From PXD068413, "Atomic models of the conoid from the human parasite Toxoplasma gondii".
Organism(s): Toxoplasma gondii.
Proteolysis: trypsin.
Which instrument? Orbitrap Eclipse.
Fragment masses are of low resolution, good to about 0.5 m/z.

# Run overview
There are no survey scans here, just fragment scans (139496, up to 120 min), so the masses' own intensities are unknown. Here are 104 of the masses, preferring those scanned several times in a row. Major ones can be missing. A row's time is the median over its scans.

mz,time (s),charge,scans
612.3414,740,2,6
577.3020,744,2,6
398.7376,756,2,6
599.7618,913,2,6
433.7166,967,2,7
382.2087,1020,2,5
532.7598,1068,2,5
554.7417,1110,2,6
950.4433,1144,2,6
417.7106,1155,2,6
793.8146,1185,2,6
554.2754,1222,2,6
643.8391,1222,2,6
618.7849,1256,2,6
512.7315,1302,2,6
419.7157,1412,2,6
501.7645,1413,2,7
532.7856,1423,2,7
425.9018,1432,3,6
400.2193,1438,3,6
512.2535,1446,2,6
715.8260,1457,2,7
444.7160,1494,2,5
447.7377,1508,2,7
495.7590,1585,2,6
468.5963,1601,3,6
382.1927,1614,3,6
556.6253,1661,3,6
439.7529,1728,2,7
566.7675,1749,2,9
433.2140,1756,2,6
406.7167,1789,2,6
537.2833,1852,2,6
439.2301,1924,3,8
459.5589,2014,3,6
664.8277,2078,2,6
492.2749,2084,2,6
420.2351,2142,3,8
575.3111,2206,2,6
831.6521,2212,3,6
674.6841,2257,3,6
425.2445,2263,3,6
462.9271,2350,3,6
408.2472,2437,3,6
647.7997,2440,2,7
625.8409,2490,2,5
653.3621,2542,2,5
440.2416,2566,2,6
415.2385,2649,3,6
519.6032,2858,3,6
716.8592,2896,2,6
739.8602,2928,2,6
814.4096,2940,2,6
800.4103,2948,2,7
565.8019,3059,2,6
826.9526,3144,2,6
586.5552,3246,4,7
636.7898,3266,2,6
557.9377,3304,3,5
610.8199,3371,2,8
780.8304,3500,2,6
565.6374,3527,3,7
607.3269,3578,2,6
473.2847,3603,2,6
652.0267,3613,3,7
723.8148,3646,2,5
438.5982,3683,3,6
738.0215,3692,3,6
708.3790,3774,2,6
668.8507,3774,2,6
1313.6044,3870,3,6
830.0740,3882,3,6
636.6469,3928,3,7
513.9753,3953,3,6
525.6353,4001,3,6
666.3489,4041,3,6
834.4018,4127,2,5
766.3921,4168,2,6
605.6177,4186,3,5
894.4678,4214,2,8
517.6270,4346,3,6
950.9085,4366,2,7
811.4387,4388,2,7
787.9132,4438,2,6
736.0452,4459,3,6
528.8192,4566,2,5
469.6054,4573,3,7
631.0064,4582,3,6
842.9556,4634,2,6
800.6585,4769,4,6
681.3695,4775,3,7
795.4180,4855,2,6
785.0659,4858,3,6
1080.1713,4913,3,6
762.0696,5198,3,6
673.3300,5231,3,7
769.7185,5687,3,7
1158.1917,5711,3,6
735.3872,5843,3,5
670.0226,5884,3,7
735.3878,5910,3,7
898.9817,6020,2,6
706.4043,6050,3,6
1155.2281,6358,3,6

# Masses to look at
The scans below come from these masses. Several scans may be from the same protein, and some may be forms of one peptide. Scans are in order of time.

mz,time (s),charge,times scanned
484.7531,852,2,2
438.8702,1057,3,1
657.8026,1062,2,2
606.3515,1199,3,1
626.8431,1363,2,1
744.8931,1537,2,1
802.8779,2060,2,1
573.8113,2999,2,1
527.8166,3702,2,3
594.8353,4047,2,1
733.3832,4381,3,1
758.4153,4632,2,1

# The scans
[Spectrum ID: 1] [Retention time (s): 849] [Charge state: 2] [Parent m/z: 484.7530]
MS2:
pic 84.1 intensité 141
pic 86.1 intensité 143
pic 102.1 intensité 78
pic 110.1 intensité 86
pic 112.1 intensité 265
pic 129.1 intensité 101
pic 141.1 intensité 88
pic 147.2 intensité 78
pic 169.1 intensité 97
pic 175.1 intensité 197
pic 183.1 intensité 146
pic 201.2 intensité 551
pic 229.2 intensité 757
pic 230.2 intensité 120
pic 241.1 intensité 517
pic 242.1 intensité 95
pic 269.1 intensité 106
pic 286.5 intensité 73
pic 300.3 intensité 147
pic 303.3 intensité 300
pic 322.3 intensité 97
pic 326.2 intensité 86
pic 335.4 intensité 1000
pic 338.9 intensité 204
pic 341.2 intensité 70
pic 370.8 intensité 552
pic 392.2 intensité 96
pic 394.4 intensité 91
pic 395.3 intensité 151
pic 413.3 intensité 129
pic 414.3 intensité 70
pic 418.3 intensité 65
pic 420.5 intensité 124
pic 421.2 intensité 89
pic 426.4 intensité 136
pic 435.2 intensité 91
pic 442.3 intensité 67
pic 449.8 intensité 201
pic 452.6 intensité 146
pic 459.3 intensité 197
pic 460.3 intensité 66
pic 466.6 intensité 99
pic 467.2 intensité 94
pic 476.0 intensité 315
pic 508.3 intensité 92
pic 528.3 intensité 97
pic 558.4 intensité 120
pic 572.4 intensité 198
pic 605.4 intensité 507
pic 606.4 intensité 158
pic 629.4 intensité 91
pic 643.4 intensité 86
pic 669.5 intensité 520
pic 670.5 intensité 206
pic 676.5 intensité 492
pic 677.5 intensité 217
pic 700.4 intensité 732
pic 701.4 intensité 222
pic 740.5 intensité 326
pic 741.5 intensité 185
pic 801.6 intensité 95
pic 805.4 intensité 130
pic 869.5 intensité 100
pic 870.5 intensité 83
Peptide candidates:
1. VEAPLHM(+15.99)R - 0.99
Ion assignments: [(175.1, "y(1) +R"), (322.3, "y(2) +M(+15.99)"), (459.3, "y(3) +H"), (572.4, "y(4) +L"), (669.5, "y(5) +P"), (335.4, "y(5)++"), (740.5, "y(6) +A"), (370.8, "y(6)++"), (869.5, "y(7) +E"), (229.2, "b(2) +VE"), (300.3, "b(3) +A"), (442.3, "y(3)-NH3"), (629.4, "b(6)-H2O"), (201.2, "a(2)"), (476.0, "prec-H2O++"), (86.1, "immonium L/I"), (110.1, "immonium H"), (460.3, "y(3) iso1"), (670.5, "y(5) iso1"), (741.5, "y(6) iso1")]

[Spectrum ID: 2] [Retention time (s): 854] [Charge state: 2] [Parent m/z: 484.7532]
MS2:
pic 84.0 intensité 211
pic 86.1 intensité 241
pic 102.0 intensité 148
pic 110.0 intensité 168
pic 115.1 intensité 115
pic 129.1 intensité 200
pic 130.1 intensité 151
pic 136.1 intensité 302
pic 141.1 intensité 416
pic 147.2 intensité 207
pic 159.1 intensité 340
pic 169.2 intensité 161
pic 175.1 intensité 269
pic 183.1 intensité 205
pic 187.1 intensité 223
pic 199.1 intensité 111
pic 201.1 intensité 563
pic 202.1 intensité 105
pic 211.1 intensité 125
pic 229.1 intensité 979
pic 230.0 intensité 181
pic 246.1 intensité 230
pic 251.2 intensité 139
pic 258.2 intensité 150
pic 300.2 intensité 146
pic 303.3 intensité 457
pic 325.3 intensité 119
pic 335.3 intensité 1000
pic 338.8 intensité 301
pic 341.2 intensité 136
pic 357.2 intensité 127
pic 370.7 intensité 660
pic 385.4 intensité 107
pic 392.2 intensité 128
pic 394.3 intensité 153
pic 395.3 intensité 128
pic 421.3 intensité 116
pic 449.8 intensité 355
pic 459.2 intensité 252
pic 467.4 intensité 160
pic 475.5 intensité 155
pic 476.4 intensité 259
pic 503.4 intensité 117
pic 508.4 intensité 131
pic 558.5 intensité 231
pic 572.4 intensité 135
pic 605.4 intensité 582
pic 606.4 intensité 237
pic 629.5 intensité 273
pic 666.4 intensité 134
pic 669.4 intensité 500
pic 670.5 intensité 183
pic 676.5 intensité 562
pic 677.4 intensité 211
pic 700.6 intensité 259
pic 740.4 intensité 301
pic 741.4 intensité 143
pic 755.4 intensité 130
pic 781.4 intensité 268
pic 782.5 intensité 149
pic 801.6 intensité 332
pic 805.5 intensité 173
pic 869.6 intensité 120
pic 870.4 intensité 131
Same precursor as scan 1 and at about the same time. The peaks in common include that scan's b(3), y(1), y(3), y(4), y(5), y(5)++, y(6) and y(6)++.
Peptide candidates:
1. VEAPLHM(+15.99)R - 0.99
Ion assignments: [(175.1, "y(1) +R"), (459.2, "y(3) +HM(+15.99)"), (572.4, "y(4) +L"), (669.4, "y(5) +P"), (335.3, "y(5)++"), (740.4, "y(6) +A"), (370.7, "y(6)++"), (229.1, "b(2) +VE"), (300.2, "b(3) +A"), (211.1, "b(2)-H2O"), (201.1, "a(2)"), (86.1, "immonium L/I"), (110.0, "immonium H"), (670.5, "y(5) iso1"), (741.4, "y(6) iso1")]

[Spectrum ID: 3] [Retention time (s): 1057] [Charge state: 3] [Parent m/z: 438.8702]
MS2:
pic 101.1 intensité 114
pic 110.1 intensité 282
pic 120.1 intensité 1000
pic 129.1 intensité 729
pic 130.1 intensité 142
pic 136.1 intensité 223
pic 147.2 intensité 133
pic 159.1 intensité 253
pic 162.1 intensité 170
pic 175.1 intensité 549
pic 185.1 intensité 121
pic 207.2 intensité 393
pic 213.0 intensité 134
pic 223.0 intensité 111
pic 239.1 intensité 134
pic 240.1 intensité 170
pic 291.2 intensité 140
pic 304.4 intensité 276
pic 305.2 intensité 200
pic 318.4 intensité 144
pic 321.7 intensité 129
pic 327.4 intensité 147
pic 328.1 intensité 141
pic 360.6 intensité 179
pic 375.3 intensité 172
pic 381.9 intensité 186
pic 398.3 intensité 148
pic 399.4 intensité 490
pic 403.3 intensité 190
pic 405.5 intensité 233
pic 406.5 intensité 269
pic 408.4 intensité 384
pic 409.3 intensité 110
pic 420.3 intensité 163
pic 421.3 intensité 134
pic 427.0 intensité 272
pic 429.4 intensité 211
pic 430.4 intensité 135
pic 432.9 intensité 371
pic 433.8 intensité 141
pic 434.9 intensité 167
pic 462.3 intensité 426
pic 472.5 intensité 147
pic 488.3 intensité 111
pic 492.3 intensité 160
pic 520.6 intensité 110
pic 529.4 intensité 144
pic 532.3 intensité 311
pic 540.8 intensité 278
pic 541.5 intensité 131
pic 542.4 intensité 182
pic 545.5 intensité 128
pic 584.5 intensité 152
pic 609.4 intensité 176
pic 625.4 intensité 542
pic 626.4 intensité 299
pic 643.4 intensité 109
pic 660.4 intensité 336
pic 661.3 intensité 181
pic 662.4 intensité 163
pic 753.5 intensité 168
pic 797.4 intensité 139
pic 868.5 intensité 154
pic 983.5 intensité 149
Peptide candidates:
1. FSPDDKYSAER - 0.99
Ion assignments: [(175.1, "y(1) +R"), (375.3, "y(3) +AE"), (462.3, "y(4) +S"), (625.4, "y(5) +Y"), (753.5, "y(6) +K"), (868.5, "y(7) +D"), (434.9, "y(7)++"), (983.5, "y(8) +D"), (492.3, "y(8)++"), (540.8, "y(9)++ +P"), (584.5, "y(10)++ +S"), (207.2, "a(2)"), (432.9, "prec-H2O+++"), (120.1, "immonium F"), (136.1, "immonium Y")]

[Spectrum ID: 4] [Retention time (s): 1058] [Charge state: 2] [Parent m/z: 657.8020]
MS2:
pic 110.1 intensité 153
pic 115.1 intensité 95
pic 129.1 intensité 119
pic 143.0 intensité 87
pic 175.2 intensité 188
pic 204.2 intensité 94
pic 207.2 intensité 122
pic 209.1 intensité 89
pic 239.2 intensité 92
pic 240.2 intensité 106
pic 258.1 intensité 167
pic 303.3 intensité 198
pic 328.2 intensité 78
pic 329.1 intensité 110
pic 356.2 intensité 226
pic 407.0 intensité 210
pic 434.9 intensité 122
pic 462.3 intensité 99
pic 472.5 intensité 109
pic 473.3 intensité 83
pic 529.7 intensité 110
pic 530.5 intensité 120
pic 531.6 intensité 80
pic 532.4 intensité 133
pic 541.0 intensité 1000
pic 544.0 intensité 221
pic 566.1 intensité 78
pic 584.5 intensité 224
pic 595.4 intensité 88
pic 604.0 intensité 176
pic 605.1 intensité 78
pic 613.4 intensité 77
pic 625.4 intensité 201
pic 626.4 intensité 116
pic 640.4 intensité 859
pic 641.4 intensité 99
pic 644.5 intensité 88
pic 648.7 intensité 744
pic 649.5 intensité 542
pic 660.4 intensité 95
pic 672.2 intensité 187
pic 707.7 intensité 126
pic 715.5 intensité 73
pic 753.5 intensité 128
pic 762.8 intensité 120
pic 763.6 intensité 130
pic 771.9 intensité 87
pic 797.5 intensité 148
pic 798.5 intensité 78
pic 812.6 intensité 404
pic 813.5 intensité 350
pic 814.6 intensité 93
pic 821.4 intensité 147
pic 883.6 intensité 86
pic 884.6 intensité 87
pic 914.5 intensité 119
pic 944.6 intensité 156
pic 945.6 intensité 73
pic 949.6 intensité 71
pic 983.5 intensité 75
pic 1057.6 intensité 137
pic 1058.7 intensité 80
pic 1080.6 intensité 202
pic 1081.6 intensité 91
Same neutral mass as scan 3, in a different charge state and at about the same time. The peaks in common include that scan's y(1), y(4), y(5), y(6), y(7)++, y(9)++ and y(10)++.
Peptide candidates:
1. FSPDDKYSAER - 0.99
Ion assignments: [(175.2, "y(1) +R"), (462.3, "y(4) +SAE"), (625.4, "y(5) +Y"), (753.5, "y(6) +K"), (434.9, "y(7)++ +D"), (1080.6, "y(9) +PD"), (541.0, "y(9)++"), (584.5, "y(10)++ +S"), (672.2, "b(6)-H2O"), (207.2, "a(2)"), (648.7, "prec-H2O++"), (1081.6, "y(9) iso1")]

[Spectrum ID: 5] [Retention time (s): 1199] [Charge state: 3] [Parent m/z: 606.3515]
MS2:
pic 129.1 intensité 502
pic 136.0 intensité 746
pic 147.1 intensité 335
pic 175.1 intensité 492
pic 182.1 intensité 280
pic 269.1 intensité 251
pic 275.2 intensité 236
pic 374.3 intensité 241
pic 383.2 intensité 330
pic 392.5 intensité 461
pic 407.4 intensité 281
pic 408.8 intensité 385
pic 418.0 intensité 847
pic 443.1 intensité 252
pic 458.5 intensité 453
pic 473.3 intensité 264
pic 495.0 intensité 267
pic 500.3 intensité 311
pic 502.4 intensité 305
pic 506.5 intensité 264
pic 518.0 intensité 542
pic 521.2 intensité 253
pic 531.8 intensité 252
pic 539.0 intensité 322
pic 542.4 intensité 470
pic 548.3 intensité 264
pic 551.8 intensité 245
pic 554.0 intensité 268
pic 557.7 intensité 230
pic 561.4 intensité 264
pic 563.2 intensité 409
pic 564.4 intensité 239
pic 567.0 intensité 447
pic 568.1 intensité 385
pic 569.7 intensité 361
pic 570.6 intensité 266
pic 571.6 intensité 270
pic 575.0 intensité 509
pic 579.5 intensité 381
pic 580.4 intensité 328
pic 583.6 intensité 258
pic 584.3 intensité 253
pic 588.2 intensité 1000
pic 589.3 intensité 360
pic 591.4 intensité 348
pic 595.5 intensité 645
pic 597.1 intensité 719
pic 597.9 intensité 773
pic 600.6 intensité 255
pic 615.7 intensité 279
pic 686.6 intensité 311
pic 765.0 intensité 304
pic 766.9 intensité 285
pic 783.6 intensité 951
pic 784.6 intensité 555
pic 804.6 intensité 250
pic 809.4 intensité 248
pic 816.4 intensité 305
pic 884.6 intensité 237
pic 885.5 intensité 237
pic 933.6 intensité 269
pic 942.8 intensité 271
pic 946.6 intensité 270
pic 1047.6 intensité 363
Peptide candidates: no confident match

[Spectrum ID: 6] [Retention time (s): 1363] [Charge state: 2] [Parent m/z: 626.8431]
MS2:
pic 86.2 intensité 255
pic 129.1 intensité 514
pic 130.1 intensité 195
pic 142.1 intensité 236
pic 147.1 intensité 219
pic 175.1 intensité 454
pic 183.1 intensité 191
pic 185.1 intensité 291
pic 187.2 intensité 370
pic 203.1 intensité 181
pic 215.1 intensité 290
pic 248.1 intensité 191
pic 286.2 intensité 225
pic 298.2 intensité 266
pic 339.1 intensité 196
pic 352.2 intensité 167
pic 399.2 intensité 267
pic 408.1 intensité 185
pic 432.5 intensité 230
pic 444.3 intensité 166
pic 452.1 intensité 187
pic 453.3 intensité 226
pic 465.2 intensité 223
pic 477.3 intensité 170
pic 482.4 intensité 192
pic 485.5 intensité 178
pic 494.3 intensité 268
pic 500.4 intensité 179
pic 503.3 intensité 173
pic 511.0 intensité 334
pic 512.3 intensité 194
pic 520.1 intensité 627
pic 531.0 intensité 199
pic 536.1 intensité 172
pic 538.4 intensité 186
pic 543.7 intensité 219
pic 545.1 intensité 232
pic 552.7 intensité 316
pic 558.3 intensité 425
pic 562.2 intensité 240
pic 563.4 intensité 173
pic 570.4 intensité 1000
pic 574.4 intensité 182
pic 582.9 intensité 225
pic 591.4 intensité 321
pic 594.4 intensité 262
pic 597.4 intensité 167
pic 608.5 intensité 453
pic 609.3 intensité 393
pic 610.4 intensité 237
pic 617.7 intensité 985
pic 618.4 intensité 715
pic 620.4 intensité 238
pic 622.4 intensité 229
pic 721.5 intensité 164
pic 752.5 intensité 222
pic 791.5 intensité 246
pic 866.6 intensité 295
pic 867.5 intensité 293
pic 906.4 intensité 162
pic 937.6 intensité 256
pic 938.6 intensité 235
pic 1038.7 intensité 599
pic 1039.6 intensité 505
Peptide candidates:
1. LTTADEKFVTK - 0.99
Ion assignments: [(147.1, "y(1) +K"), (248.1, "y(2) +T"), (494.3, "y(4) +FV"), (622.4, "y(5) +K"), (866.6, "y(7) +DE"), (937.6, "y(8) +A"), (1038.7, "y(9) +T"), (520.1, "y(9)++"), (570.4, "y(10)++ +T"), (215.1, "b(2) +LT"), (906.4, "b(8)"), (129.1, "y(1)-H2O"), (477.3, "y(4)-NH3"), (298.2, "b(3)-H2O"), (187.2, "a(2)"), (617.7, "prec-H2O++")]

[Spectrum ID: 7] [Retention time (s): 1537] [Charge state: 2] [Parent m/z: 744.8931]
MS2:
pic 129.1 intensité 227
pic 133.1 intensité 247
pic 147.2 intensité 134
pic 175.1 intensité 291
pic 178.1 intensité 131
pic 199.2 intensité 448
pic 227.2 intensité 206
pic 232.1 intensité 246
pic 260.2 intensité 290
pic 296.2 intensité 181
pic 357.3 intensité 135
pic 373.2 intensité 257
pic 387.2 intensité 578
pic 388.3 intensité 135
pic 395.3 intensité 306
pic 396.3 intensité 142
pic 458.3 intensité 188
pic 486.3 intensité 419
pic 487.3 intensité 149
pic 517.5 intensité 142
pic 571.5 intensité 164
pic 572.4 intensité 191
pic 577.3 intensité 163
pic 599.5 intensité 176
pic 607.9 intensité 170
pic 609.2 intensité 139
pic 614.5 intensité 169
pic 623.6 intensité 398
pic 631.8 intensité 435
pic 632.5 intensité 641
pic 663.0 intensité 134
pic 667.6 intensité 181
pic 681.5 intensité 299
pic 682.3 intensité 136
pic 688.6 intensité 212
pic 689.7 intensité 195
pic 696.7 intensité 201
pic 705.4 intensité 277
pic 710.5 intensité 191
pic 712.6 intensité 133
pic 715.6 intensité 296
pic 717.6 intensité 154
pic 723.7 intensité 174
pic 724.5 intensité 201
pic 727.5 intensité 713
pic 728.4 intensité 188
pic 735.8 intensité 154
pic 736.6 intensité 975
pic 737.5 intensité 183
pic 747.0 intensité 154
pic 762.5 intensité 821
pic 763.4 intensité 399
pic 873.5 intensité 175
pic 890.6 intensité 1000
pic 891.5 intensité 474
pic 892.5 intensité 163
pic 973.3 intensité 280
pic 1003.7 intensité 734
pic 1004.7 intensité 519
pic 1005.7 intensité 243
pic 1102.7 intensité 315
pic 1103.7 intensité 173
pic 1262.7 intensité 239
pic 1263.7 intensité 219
Peptide candidates:
1. LLC(+57.02)VIQGQNC(+57.02)KR - 0.99
Ion assignments: [(175.1, "y(1) +R"), (577.3, "y(4) +NC(+57.02)K"), (705.4, "y(5) +Q"), (762.5, "y(6) +G"), (890.6, "y(7) +Q"), (1003.7, "y(8) +I"), (1102.7, "y(9) +V"), (1262.7, "y(10) +C(+57.02)"), (631.8, "y(10)++"), (227.2, "b(2) +LL"), (387.2, "b(3) +C(+57.02)"), (486.3, "b(4) +V"), (599.5, "b(5) +I"), (727.5, "b(6) +Q"), (873.5, "y(7)-NH3"), (710.5, "b(6)-NH3"), (199.2, "a(2)"), (458.3, "a(4)"), (571.5, "a(5)"), (388.3, "b(3) iso1"), (487.3, "b(4) iso1"), (728.4, "b(6) iso1"), (763.4, "y(6) iso1"), (891.5, "y(7) iso1"), (1004.7, "y(8) iso1"), (1103.7, "y(9) iso1"), (1263.7, "y(10) iso1")]

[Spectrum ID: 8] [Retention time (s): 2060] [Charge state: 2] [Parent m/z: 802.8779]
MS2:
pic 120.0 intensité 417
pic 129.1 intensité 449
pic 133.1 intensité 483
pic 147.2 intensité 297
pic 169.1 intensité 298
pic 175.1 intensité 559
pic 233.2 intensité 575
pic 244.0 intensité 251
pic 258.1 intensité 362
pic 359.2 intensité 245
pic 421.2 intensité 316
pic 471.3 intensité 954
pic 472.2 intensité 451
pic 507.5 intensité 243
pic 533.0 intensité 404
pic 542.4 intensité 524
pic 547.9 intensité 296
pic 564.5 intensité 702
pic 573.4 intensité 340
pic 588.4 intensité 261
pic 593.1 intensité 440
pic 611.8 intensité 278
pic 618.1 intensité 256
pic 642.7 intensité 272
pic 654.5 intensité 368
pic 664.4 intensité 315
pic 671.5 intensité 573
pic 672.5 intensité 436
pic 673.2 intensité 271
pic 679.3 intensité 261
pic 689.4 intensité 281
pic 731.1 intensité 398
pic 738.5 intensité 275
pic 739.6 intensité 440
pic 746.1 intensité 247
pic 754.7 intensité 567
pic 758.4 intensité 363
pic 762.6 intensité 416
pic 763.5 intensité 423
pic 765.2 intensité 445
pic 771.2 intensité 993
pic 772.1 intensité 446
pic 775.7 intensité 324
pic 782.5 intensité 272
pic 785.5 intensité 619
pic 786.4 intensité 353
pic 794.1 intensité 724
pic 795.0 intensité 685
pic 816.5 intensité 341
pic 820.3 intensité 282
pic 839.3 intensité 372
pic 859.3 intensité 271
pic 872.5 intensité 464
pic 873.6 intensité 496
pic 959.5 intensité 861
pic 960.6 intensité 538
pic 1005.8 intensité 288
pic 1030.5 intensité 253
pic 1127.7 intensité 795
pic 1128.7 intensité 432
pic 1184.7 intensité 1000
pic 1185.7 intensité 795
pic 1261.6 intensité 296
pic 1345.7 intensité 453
Peptide candidates:
1. LFC(+57.02)GPASNSEAPAAGR - 0.99
Ion assignments: [(175.1, "y(1) +R"), (471.3, "y(5)"), (542.4, "y(6) +A"), (671.5, "y(7) +E"), (758.4, "y(8) +S"), (872.5, "y(9) +N"), (959.5, "y(10) +S"), (1030.5, "y(11) +A"), (1127.7, "y(12) +P"), (564.5, "y(12)++"), (1184.7, "y(13) +G"), (593.1, "y(13)++"), (421.2, "b(3) +LFC(+57.02)"), (233.2, "a(2)"), (794.1, "prec-H2O++"), (120.0, "immonium F"), (960.6, "y(10) iso1"), (1128.7, "y(12) iso1"), (1185.7, "y(13) iso1")]

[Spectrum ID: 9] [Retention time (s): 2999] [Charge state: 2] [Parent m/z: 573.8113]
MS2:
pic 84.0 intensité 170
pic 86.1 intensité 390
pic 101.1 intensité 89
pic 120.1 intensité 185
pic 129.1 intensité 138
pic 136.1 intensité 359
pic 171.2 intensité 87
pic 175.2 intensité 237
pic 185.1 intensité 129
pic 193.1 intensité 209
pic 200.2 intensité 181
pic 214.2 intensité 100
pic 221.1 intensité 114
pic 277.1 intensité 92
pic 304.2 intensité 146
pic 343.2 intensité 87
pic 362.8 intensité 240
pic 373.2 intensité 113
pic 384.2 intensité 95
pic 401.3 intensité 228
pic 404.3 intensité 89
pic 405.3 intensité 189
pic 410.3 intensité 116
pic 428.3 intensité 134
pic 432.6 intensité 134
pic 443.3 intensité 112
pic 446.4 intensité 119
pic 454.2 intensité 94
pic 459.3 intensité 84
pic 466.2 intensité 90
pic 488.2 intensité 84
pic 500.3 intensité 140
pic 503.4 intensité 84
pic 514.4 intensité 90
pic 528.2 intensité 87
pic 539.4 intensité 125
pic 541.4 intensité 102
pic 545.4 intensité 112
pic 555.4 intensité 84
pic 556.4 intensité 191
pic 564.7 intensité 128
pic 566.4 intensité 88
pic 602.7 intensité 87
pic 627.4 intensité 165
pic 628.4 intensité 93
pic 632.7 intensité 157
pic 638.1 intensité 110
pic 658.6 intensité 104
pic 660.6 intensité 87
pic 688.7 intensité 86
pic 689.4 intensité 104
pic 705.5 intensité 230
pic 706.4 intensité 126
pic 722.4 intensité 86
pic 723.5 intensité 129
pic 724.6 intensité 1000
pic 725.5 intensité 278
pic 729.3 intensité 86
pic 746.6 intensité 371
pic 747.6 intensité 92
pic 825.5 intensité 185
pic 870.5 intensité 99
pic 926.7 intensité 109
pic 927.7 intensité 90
Peptide candidates:
1. GYTTPLLPER - 0.99
Ion assignments: [(175.2, "y(1) +R"), (401.3, "y(3) +PE"), (514.4, "y(4) +L"), (627.4, "y(5) +L"), (724.6, "y(6) +P"), (362.8, "y(6)++"), (926.7, "y(8) +TT"), (545.4, "y(9)++ +Y"), (221.1, "b(2) +GY"), (746.6, "b(7)"), (384.2, "y(3)-NH3"), (405.3, "b(4)-H2O"), (193.1, "a(2)"), (304.2, "y(2) or b(3)-H2O"), (825.5, "y(7) or b(8)-H2O"), (86.1, "immonium L/I"), (136.1, "immonium Y"), (725.5, "y(6) iso1"), (747.6, "b(7) iso1")]

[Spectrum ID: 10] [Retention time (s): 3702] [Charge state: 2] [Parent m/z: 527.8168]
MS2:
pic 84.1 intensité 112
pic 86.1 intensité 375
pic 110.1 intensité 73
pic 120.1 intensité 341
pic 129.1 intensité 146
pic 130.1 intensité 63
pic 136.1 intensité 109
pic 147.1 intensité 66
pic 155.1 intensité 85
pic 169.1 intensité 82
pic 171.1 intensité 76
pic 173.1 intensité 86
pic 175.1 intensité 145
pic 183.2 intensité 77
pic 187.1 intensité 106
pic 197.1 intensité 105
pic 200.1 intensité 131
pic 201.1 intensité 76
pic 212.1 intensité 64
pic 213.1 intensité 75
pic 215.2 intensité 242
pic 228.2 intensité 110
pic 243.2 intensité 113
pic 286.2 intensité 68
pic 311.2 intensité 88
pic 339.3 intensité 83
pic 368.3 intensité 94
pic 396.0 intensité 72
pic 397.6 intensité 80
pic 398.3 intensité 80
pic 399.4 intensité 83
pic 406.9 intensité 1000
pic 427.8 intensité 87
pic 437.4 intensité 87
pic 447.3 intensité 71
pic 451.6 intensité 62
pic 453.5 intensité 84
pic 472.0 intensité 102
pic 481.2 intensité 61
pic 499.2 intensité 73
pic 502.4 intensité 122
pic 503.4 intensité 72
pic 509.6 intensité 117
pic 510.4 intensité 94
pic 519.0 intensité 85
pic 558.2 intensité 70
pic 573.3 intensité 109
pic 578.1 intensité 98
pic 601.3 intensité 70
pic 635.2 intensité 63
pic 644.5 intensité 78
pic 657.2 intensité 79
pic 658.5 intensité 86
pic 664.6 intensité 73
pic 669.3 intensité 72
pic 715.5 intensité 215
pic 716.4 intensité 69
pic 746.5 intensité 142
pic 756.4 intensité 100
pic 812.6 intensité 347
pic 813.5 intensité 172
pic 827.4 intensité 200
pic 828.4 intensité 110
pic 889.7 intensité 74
Peptide candidates:
1. EIPGGVLTLR - 0.99
Ion assignments: [(175.1, "y(1) +R"), (502.4, "y(4) +LTL"), (658.5, "y(6) +GV"), (715.5, "y(7) +G"), (812.6, "y(8) +P"), (406.9, "y(8)++"), (243.2, "b(2) +EI"), (215.2, "a(2)"), (519.0, "prec-H2O++"), (86.1, "immonium L/I"), (716.4, "y(7) iso1"), (813.5, "y(8) iso1")]

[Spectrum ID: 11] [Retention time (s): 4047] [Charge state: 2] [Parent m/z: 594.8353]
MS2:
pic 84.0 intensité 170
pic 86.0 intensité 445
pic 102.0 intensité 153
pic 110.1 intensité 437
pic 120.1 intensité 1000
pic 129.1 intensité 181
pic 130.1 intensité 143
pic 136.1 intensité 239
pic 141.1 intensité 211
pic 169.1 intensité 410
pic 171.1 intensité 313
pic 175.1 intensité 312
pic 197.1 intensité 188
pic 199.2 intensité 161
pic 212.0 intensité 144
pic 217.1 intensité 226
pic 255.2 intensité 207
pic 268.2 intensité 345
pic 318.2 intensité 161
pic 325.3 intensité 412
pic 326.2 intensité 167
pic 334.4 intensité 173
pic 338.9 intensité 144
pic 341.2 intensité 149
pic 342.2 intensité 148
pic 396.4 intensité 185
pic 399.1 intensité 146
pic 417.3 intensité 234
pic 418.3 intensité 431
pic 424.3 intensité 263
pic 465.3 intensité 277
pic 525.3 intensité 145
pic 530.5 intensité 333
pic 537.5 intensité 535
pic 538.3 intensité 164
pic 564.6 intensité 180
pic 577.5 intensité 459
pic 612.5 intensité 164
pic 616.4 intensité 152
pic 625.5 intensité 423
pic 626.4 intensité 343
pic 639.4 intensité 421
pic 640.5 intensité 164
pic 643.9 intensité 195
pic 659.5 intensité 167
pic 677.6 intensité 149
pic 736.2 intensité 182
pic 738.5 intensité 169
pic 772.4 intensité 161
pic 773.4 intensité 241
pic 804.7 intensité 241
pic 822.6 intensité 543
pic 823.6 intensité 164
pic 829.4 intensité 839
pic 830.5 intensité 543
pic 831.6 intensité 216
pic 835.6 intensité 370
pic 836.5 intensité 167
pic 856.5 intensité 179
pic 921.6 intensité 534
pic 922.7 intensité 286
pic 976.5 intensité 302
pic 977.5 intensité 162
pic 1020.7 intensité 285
Peptide candidates:
1. APVVYEELLR - 0.99
Ion assignments: [(175.1, "y(1) +R"), (530.5, "y(4) +ELL"), (822.6, "y(6) +YE"), (921.6, "y(7) +V"), (1020.7, "y(8) +V"), (169.1, "b(2) +AP"), (268.2, "b(3) +V"), (141.1, "a(2)"), (659.5, "y(5) or b(6)"), (136.1, "immonium Y"), (823.6, "y(6) iso1"), (922.7, "y(7) iso1")]

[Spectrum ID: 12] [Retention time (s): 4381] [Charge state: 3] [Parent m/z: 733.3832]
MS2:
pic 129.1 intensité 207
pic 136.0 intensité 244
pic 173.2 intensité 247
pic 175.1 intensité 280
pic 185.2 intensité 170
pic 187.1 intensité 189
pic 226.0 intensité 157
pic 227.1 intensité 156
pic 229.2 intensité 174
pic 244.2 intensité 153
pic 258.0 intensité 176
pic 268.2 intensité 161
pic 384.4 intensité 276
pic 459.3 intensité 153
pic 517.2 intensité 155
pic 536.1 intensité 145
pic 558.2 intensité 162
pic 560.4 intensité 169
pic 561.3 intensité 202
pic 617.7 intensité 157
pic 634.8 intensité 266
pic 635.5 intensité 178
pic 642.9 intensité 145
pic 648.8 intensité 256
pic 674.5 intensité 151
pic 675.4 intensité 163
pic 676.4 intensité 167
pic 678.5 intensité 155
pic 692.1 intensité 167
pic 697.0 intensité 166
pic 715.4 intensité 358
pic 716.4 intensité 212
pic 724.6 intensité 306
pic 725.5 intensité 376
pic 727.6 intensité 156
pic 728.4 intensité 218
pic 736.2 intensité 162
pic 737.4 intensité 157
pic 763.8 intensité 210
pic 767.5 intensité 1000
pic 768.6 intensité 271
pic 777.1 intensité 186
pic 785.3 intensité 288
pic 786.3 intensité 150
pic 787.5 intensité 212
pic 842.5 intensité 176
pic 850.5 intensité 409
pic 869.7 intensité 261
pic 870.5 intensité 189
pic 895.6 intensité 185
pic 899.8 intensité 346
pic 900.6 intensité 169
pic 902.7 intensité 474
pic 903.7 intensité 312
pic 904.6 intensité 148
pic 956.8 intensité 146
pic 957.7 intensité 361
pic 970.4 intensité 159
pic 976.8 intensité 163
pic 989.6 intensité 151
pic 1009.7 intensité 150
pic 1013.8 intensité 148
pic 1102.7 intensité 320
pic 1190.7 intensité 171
Peptide candidates:
1. ATLDVEDVSPYLKPPPEATR - 0.99
Ion assignments: [(175.1, "y(1) +R"), (767.5, "y(7)"), (384.4, "y(7)++"), (895.6, "y(8) +K"), (634.8, "y(11)++ +PYL"), (678.5, "y(12)++ +S"), (728.4, "y(13)++ +V"), (899.8, "y(16)++ +VED"), (1013.8, "y(18)++ +LD"), (173.2, "b(2) +AT"), (1190.7, "b(11)"), (459.3, "y(4)-NH3"), (268.2, "b(3)-H2O"), (136.0, "immonium Y"), (768.6, "y(7) iso1")]

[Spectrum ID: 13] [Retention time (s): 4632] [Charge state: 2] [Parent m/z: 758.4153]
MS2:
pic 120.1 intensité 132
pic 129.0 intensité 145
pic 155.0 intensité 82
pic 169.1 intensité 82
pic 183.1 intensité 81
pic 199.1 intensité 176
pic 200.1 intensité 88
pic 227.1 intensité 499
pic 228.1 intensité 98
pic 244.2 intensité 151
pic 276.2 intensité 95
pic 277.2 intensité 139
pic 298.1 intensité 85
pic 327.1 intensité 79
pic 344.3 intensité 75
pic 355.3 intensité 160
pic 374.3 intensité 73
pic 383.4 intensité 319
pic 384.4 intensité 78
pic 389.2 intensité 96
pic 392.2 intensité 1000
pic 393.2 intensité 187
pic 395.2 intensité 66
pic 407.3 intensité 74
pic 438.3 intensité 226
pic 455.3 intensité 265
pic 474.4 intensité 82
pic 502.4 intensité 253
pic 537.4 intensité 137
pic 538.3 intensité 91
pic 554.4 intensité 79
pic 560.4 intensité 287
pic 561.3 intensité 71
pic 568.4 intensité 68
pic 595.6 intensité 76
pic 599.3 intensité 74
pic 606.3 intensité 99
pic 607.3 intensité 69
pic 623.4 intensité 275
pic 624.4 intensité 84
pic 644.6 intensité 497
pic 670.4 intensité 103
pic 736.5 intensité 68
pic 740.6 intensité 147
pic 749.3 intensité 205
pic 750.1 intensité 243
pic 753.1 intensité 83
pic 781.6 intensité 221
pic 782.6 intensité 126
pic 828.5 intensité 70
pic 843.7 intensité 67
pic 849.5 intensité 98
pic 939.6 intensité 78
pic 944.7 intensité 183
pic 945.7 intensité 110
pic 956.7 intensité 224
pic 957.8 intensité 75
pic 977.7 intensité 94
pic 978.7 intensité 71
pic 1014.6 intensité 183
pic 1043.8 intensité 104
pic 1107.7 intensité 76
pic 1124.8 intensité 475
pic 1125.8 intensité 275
Peptide candidates:
1. FKLLPTQQPAPEF - 0.99
Ion assignments: [(392.2, "y(3) +PEF"), (560.4, "y(5) +PA"), (1014.6, "y(9)"), (276.2, "b(2) +FK"), (389.2, "b(3) +L"), (502.4, "b(4) +L"), (828.5, "b(7) +PTQ"), (956.7, "b(8) +Q"), (1124.8, "b(10) +PA"), (277.2, "y(2)-H2O"), (374.3, "y(3)-H2O"), (670.4, "y(6)-H2O"), (939.6, "b(8)-NH3"), (1107.7, "b(10)-NH3"), (474.4, "a(4)"), (393.2, "y(3) iso1"), (561.3, "y(5) iso1"), (957.8, "b(8) iso1"), (1125.8, "b(10) iso1")]

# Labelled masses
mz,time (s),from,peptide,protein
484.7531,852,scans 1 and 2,VEAPLHM(+15.99)R,Uncharacterized protein (A0A125YG59)
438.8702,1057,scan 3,FSPDDKYSAER,Nucleolar protein 10 (A0A125YM52)
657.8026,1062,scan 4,FSPDDKYSAER,Nucleolar protein 10 (A0A125YM52)
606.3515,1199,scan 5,unknown,-
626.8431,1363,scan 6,LTTADEKFVTK,Uncharacterized protein (A0A125YG59)
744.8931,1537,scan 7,LLC(+57.02)VIQGQNC(+57.02)KR,Uncharacterized protein (A0A125YG59)
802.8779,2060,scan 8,LFC(+57.02)GPASNSEAPAAGR,Fms-interacting protein (S8GB77)
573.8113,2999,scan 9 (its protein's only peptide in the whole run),GYTTPLLPER,Uncharacterized protein (A0A125YU64) (rests on one peptide)
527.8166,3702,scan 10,EIPGGVLTLR,Fms-interacting protein (S8GB77)
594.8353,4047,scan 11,APVVYEELLR,Uncharacterized protein (S8EWG7)
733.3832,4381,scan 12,ATLDVEDVSPYLKPPPEATR,Uncharacterized protein (S8EWG7)
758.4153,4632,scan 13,FKLLPTQQPAPEF,Nucleolar protein 10 (A0A125YM52)

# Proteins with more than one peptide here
- Scans 1, 2, 6 and 7: 3 peptides of Uncharacterized protein (TGME49_211030, A0A125YG59). These scans cover residues 38-45, 97-108 and 142-152 of its 191 residues.
- Scans 3, 4 and 13: 2 peptides of Nucleolar protein 10 (TGME49_278270, A0A125YM52). These scans cover residues 35-45 and 52-64 of its 64 residues.
- Scans 8 and 10: 2 peptides of Fms-interacting protein (TGME49_229750, S8GB77). These scans cover residues 570-579 and 1153-1168 of its 1364 residues.
- Scans 11 and 12: 2 peptides of Uncharacterized protein (TGME49_264720, S8EWG7). These scans cover residues 238-247 and 579-598 of its 899 residues.